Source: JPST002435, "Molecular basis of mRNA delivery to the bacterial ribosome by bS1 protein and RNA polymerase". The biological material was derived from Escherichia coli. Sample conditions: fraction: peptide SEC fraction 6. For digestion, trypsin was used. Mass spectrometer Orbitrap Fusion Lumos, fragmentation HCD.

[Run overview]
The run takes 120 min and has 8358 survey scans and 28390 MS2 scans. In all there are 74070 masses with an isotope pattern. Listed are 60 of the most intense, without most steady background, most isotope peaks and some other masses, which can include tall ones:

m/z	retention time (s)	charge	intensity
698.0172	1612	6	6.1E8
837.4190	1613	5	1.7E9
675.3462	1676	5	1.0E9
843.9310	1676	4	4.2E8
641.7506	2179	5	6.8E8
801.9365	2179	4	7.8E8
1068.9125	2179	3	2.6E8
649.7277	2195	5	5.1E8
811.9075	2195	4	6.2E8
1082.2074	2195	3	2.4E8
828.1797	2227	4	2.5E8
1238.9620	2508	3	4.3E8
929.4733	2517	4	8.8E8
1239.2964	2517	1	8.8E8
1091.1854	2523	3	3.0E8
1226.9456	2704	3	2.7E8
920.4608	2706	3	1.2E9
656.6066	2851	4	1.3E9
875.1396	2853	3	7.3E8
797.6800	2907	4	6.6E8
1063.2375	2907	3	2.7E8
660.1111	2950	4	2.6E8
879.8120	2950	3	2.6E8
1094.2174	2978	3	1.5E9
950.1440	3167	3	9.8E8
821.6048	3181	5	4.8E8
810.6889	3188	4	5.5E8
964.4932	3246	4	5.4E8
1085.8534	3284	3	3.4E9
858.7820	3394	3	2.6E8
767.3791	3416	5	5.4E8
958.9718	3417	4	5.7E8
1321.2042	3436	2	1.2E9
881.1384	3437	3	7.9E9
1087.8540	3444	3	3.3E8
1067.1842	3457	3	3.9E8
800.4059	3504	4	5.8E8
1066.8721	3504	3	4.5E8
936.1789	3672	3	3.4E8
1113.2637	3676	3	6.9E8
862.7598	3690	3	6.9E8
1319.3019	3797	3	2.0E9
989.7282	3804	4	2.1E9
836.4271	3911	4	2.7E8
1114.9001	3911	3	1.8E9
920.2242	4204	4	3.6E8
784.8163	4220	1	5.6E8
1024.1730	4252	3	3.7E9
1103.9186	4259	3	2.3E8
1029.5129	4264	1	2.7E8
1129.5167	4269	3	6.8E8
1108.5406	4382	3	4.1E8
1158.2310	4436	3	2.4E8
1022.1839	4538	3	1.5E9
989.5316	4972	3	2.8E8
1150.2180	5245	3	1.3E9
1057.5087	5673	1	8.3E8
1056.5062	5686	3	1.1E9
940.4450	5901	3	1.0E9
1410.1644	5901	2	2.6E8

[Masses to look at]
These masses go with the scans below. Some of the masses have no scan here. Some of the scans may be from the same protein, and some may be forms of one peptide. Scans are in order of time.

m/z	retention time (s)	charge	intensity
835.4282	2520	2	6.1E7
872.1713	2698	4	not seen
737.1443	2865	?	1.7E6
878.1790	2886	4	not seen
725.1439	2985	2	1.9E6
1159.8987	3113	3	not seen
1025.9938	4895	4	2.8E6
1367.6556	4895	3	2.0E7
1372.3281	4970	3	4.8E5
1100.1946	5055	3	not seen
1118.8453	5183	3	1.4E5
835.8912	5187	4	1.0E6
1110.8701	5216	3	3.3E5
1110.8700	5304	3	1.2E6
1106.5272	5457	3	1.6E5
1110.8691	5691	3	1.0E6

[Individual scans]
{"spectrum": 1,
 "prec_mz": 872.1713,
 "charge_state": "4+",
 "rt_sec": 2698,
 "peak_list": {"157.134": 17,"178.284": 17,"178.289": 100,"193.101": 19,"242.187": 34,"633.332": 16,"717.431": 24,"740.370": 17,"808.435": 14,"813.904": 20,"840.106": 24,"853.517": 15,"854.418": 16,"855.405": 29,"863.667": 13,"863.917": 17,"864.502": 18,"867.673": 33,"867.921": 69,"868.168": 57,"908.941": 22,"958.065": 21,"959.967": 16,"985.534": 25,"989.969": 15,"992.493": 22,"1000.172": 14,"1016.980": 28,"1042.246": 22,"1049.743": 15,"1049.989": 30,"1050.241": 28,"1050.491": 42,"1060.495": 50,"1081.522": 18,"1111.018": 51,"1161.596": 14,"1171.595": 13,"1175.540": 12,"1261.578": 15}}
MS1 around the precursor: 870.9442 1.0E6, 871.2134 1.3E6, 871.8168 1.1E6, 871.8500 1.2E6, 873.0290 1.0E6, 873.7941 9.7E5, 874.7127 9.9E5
Best match: KNFITLFTGNETSDTWFNAAIAMNKPWSEK with an aluminium ion in place of three protons (+23.958 Da); the site is not settled, probability 40%
Peak identities:
867.921	p-NH3 4+
868.168	p-NH3 4+ iso1
1111.018	y19 2+
1060.495	y18 2+
867.673	p-H2O 4+
1016.980	y17 2+
717.431	b6
864.502	b7
633.332	b11 2+
1175.540	y20 2+

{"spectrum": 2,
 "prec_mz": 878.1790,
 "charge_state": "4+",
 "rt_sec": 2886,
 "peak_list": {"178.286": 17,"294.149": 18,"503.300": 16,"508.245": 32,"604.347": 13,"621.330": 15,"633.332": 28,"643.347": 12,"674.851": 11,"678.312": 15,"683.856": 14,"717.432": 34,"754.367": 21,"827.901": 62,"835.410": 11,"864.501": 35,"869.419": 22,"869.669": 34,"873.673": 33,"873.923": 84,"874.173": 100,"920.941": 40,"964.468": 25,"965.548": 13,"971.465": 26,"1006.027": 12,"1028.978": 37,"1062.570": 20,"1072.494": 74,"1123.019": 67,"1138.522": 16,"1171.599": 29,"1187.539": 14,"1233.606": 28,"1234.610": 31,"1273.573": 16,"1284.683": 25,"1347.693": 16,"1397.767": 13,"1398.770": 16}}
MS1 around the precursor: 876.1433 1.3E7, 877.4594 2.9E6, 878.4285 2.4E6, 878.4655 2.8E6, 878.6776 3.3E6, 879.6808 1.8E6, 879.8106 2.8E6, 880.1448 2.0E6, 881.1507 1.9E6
Best match: KNFITLFTGNETSDTWFNAAIAM(ox)NKPW(diox)SEK, probability 85%
Peak identities:
874.173	p-NH3 4+ iso1
873.923	p-NH3 4+
1072.494	y18 2+
1123.019	y19 2+
827.901	y14 2+
920.941	y15 2+
1028.978	y17 2+
864.501	b7
717.432	b6
873.673	p-H2O 4+
1234.610	y10-H2O iso1
633.332	b11 2+
1233.606	y10-H2O
971.465	y16 2+
754.367	y13 2+
503.300	b4
1138.522	y9
678.312	y5
683.856	b12 2+
1187.539	y20 2+
604.347	b5
965.548	b8
835.410	b15 2+
674.851	b12-H2O 2+

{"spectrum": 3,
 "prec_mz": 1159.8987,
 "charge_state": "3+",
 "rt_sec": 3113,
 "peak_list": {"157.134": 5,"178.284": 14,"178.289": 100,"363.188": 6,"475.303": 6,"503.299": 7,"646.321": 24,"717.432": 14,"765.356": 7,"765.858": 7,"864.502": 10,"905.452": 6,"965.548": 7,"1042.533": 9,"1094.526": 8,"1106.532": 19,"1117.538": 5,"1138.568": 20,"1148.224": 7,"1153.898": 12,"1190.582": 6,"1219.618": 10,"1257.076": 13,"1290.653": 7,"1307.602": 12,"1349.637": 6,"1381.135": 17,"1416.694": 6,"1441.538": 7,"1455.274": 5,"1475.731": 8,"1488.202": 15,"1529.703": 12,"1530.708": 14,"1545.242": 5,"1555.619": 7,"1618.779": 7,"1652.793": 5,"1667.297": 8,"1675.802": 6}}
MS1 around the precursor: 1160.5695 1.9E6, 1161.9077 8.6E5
Relative to scan 2, this peptide measures about 32.01 Da lighter. Recurring here: that scan's b4, b6, b7 and b8. Moved by the same mass: scan 2's y9 to 1106.532.
Best match: KNFITLFTGNETSDTWFNAAIAM(ox)NKPWSEK, probability 90%
Peak identities:
646.321	y5
1138.568	p-CH4SO 3+
1106.532	y9
1381.135	y24 2+
1488.202	y26 2+
717.432	b6
1257.076	y22 2+
1153.898	p-H2O 3+
1307.602	y23 2+
1219.618	y10
864.502	b7
1042.533	y9-CH4SO
1094.526	b19 2+
1475.731	y13
503.299	b4
965.548	b8
1290.653	y11
1416.694	b25 2+
363.188	y3
475.303	a4
1652.793	b15-NH3

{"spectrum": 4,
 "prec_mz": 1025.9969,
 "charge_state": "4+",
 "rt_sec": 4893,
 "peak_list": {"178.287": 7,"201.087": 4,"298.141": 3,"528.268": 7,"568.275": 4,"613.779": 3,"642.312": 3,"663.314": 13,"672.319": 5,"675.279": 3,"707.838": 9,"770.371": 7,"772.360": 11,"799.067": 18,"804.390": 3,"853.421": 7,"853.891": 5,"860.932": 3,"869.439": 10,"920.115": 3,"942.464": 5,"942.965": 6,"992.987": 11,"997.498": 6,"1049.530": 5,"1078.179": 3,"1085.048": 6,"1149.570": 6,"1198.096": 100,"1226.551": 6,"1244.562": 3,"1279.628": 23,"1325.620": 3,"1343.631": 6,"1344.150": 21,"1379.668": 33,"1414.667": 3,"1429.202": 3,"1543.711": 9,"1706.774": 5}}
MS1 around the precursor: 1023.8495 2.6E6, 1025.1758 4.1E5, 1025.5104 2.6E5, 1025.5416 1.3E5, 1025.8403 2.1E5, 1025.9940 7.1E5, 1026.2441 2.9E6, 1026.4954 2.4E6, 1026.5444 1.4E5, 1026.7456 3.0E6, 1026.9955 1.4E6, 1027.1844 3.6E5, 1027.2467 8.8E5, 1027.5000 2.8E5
Best match: IEDGINQVQC(cam)SVAEYPEAITYLLEQYDRVEAEEAR, probability 99%
Peak identities:
1198.096	y20 2+
1379.668	y23 2+
1279.628	y21 2+
1344.150	y22 2+
799.067	y20 3+
992.987	y16 2+
869.439	b8
1543.711	b14
853.421	y21 3+
770.371	b7
528.268	b5
942.965	y15 2+ iso1
1085.048	y18 2+
997.498	b9
1149.570	y19 2+
1343.631	b12
1226.551	b11-H2O
1049.530	y17 2+
1706.774	b15
942.464	y15 2+
201.087	int AE
1244.562	b11
298.141	int PEA
1429.202	y24 2+
860.932	y14 2+
804.390	y13 2+
642.312	b6
1325.620	b12-H2O
920.115	y23 3+
1414.667	b13
1078.179	y27 3+

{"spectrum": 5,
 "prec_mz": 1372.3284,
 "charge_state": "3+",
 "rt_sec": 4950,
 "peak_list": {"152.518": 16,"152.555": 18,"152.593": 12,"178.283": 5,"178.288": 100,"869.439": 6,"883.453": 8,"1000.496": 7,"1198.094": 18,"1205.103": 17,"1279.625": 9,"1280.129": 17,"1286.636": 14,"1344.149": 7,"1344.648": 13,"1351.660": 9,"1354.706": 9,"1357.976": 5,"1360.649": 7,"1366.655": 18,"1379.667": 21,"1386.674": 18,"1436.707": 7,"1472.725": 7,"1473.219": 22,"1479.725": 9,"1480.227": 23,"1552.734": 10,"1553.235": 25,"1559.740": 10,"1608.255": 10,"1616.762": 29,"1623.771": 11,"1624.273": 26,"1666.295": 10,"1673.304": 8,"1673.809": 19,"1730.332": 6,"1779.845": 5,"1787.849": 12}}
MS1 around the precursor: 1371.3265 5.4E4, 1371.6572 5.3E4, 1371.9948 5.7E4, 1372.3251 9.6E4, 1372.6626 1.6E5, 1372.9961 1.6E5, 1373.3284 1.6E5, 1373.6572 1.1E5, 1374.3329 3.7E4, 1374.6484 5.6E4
Best match: IE(me)DGINQVQC(cam)SVAEYPEAITYLLEQYDRVEAEEAR, probability 20%; alternatively IED(me)GINQVQC(cam)SVAEYPEAITYLLEQYDRVEAEEAR, probability 10%
Positional isomers that this scan does not fully resolve.
Peak identities (top candidate):
1616.762	y27 2+
1553.235	y26 2+ iso1
1473.219	y25 2+ iso1
1379.667	y23 2+
1366.655	p-NH3 3+
1198.094	y20 2+
1280.129	y21 2+ iso1
1344.648	y22 2+ iso1
1666.295	y28 2+
1608.255	y27-NH3 2+
1552.734	y26 2+
1279.625	y21 2+
883.453	b8
1472.725	y25 2+
1344.149	y22 2+
1730.332	y29 2+

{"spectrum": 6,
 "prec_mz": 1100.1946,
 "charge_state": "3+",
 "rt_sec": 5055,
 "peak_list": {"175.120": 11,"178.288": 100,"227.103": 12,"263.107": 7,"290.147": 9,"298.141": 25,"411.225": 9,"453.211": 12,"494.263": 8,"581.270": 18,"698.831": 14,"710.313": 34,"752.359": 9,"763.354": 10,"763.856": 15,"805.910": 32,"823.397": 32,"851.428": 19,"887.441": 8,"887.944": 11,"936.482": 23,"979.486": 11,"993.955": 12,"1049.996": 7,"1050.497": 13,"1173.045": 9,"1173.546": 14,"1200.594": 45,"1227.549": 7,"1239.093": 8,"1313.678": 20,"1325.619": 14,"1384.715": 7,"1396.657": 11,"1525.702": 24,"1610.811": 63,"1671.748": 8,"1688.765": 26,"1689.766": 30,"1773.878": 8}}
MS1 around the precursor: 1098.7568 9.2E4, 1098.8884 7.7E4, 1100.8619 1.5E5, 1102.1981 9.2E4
Best match: IED(-h2o)GINQVQC(cam)SVAEYPEAITYLLEQYDR, probability 50%; alternatively IE(-h2o)DGINQVQC(cam)SVAEYPEAITYLLEQYDR, probability 35%
Positional isomers that this scan does not fully resolve.
Peak identities (top candidate):
1610.811	y13
1200.594	y9
710.313	y5
805.910	y13 2+
823.397	y6
1689.766	b15 iso1
1688.765	b15
298.141	int PEA
1525.702	b14
936.482	y7
1313.678	y10
851.428	b8
581.270	y4
1325.619	b12
227.103	int PE
453.211	y3
979.486	b9
1396.657	b13
887.944	y14 2+ iso1
175.120	y1
290.147	y2
752.359	b7
411.225	int PEAI
1773.878	y14
1671.748	b15-NH3
887.441	y14 2+
1384.715	y11

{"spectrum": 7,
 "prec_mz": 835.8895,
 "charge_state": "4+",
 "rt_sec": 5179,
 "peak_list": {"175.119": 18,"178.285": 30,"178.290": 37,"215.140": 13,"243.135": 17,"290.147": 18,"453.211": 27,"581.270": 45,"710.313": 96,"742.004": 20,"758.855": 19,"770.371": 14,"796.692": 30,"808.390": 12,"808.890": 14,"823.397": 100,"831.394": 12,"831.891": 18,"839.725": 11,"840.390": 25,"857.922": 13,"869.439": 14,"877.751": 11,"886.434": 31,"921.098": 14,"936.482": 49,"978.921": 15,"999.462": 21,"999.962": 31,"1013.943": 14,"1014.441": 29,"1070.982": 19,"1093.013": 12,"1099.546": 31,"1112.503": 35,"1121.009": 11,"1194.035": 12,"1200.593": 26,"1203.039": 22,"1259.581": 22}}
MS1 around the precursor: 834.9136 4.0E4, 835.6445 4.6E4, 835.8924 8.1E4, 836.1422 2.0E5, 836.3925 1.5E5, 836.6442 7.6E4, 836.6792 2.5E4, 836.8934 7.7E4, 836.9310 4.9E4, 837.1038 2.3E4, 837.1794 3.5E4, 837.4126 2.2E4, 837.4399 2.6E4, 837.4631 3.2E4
Best match: IEDGINQVQC(cam)SVAEYPEAITYLLEQYDR + an aluminium ion in place of three protons (+23.958 Da) (site open), probability 40%
Peak identities:
823.397	y6
710.313	y5
936.482	y7
581.270	y4
999.962	y16 2+ iso1
1099.546	y8
453.211	y3
1200.593	y9
999.462	y16 2+
175.119	y1
290.147	y2
243.135	b2
770.371	b7
869.439	b8
215.140	a2
831.394	p-H2O 4+

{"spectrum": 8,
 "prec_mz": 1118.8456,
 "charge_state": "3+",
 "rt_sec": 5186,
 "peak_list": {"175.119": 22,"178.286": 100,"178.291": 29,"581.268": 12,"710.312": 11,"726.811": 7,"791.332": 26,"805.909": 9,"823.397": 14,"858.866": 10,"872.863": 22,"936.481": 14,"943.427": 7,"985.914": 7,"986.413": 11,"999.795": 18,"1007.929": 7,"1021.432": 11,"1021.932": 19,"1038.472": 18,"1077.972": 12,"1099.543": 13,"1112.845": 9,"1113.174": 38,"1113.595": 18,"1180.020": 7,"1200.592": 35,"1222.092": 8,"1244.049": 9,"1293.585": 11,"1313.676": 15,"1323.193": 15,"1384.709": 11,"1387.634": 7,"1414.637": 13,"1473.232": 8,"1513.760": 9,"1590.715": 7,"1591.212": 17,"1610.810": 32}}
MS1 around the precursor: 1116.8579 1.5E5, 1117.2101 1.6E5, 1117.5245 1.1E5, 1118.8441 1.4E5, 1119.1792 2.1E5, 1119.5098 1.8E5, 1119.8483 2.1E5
Best match: IEDGINQVQC(cam)SVAEYPEAITYLLEQYDR with a calcium ion in place of two protons (+37.947 Da); the site is not settled, probability 40%
Peak identities:
1113.174	p-NH3 3+
1200.592	y9
1610.810	y13
175.119	y1
999.795	y25 3+
1313.676	y10
823.397	y6
936.481	y7
1099.543	y8
581.268	y4
1384.709	y11
710.312	y5
1513.760	y12
1112.845	p-H2O 3+
805.909	y13 2+

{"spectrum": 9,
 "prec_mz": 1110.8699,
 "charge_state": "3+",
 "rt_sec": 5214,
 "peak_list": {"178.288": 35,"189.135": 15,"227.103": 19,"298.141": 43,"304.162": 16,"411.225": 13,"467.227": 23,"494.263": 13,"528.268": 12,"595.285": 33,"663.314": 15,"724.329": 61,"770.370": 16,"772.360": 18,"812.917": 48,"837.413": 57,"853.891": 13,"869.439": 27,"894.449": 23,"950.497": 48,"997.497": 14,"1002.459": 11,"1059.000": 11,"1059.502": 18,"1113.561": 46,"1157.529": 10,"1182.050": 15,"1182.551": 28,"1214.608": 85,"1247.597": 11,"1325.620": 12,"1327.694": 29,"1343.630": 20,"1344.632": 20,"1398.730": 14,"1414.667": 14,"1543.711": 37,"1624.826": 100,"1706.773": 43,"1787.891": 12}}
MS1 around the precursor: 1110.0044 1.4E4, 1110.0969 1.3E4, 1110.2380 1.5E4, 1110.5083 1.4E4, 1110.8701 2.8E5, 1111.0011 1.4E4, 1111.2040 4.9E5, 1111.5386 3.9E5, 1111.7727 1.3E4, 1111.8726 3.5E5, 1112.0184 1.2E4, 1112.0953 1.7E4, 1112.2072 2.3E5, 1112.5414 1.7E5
Compared with scan 4, this peptide measures about 770.37 Da lighter. The peaks in common include scan 4's b5, b7, b8, b9, b12, b13, b14 and b15. Moved by the same mass, divided by the ion's charge: scan 4's y20 2+ to 812.917 (y13 2+ here), y21 2+ to 894.449 (y14 2+ here).
Best match: IEDGINQVQC(cam)SVAEYPEAITYLLEQYDR(me), probability 65%; alternatively IEDGINQVQC(cam)SVAEYPEAITYLLEQYD(me)R, probability 25%
Positional isomers that this scan does not fully resolve.
Peak identities (top candidate):
1624.826	y13
1214.608	y9
724.329	y5
837.413	y6
812.917	y13 2+
950.497	y7
1113.561	y8
298.141	int PEA
1706.773	b15
1543.711	b14
595.285	y4
1327.694	y10
869.439	b8
894.449	y14 2+
467.227	y3
1344.632	b12 iso1
1343.630	b12
227.103	int PE
304.162	y2
770.370	b7
189.135	y1
1414.667	b13
997.497	b9
1398.730	y11
411.225	int PEAI
1787.891	y14
1325.620	b12-H2O
528.268	b5
1157.529	b10

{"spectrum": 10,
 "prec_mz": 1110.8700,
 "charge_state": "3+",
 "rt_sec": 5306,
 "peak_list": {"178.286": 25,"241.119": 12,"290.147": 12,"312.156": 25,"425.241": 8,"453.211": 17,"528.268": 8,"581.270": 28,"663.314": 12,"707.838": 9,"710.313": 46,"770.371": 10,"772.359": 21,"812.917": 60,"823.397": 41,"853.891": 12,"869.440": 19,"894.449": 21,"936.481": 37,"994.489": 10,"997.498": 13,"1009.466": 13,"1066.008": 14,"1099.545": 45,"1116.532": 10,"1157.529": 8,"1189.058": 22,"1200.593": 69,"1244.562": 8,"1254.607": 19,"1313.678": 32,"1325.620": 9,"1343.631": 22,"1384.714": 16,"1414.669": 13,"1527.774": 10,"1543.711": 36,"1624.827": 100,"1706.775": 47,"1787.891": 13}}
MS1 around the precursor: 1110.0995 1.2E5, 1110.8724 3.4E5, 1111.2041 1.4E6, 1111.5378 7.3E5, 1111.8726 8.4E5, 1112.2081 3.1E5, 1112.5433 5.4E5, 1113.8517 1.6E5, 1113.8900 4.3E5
Relative to scan 4, the neutral mass is about 770.37 Da lighter. Shared peaks include that scan's b7, b8, b9, b11, b12, b13, b14 and b15. Shifted by that mass, divided by the ion's charge: scan 4's y20 2+ to 812.917 (y13 2+ here), y21 2+ to 894.449 (y14 2+ here), y23 2+ to 994.489 (y16 2+ here).
Best match: IEDGINQVQC(cam)SVAEYPE(me)AITYLLEQYDR, probability 90%
Peak identities:
1624.827	y13
1200.593	y9
812.917	y13 2+
1706.775	b15
710.313	y5
1099.545	y8
823.397	y6
936.481	y7
1543.711	b14
1313.678	y10
581.270	y4
312.156	int PE(me)A
1343.631	b12
894.449	y14 2+
869.440	b8
453.211	y3
1384.714	y11
997.498	b9
1787.891	y14
1414.669	b13
290.147	y2
241.119	int PE(me)
994.489	y16 2+
1527.774	y12
770.371	b7
1325.620	b12-H2O
425.241	int PE(me)AI
1244.562	b11
1157.529	b10
528.268	b5

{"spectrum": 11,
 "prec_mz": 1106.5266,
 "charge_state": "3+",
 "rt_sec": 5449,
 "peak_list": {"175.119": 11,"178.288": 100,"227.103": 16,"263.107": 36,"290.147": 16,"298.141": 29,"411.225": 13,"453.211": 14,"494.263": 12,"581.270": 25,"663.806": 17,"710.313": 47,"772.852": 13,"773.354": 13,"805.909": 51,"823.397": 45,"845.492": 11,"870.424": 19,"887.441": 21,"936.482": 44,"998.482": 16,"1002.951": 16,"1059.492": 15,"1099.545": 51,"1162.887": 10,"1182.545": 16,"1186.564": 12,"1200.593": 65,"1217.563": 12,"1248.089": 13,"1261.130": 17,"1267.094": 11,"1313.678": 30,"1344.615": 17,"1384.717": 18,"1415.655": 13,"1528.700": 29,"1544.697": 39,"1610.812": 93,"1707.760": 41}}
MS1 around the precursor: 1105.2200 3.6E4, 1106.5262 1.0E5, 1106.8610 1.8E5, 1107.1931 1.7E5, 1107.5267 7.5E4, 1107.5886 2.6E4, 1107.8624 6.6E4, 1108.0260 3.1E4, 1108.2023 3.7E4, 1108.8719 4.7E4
Relative to scan 10, this peptide measures about 13.03 Da lighter. The peaks in common include that scan's y4, y5, y6, y7, y8, y9, y10 and y11.
Best match: IEDGIN(deam)QVQC(cam)SVAEYPEAITYLLEQYDR, probability 70%; alternatively IEDGINQ(deam)VQC(cam)SVAEYPEAITYLLEQYDR, probability 20%
Positional isomers that this scan does not fully resolve.
Peak identities (top candidate):
1610.812	y13
1200.593	y9
805.909	y13 2+
1099.545	y8
710.313	y5
823.397	y6
936.482	y7
1707.760	b15
1544.697	b14
1313.678	y10
298.141	int PEA
581.270	y4
887.441	y14 2+
870.424	b8
1384.717	y11
1344.615	b12
227.103	int PE
998.482	b9
290.147	y2
453.211	y3
411.225	int PEAI
1415.655	b13
175.119	y1

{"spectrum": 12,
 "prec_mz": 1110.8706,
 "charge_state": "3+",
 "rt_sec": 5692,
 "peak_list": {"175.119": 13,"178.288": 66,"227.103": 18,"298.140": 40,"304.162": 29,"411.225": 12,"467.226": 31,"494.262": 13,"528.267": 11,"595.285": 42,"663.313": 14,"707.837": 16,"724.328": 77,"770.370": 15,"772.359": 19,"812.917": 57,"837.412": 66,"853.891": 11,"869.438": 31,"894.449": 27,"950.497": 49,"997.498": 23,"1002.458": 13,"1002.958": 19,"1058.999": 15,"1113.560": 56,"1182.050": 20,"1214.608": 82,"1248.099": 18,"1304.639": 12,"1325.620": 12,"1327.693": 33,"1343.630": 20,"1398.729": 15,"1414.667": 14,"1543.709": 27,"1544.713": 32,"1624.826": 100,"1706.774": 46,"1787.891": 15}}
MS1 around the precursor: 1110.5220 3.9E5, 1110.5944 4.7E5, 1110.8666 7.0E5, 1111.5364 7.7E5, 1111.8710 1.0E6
Best match: no reliable match

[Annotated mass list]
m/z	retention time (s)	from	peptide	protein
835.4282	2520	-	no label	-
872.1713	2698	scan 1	KNFITLFTGNETSDTWFNAAIAMNKPWSEK plus an aluminium ion in place of three protons (+23.958 Da), site not determined (only a guess)	rpoD, if the peptide is right
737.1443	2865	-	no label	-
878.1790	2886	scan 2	KNFITLFTGNETSDTWFNAAIAM(ox)NKPW(diox)SEK	rpoD
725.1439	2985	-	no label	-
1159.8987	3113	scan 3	KNFITLFTGNETSDTWFNAAIAM(ox)NKPWSEK	rpoD
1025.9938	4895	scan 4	IEDGINQVQC(cam)SVAEYPEAITYLLEQYDRVEAEEAR	rpoD
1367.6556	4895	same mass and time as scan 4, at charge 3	IEDGINQVQC(cam)SVAEYPEAITYLLEQYDRVEAEEAR	rpoD
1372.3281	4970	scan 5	IE(me)DGINQVQC(cam)SVAEYPEAITYLLEQYDRVEAEEAR (only a guess)	rpoD, if the peptide is right
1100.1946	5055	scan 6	IED(-h2o)GINQVQC(cam)SVAEYPEAITYLLEQYDR (site uncertain)	rpoD
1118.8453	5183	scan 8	IEDGINQVQC(cam)SVAEYPEAITYLLEQYDR + a calcium ion in place of two protons (+37.947 Da) (site open) (only a guess)	rpoD, if the peptide is right
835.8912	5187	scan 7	IEDGINQVQC(cam)SVAEYPEAITYLLEQYDR, carrying an aluminium ion in place of three protons (+23.958 Da) at an undetermined site (only a guess)	rpoD, if the peptide is right
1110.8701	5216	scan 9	IEDGINQVQC(cam)SVAEYPEAITYLLEQYDR(me) (site uncertain)	rpoD
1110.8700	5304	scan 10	IEDGINQVQC(cam)SVAEYPE(me)AITYLLEQYDR	rpoD
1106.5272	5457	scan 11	IEDGIN(deam)QVQC(cam)SVAEYPEAITYLLEQYDR (site uncertain)	rpoD
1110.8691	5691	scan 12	no label	-

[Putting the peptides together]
- Scans 2, 3, 4, 6, 9, 10 and 11: 3 peptides of RNA polymerase sigma factor RpoD (rpoD, P00579). These scans cover residues 123-157 and 300-329 of its 613 residues. Scans 1, 5, 7 and 8 may belong here too.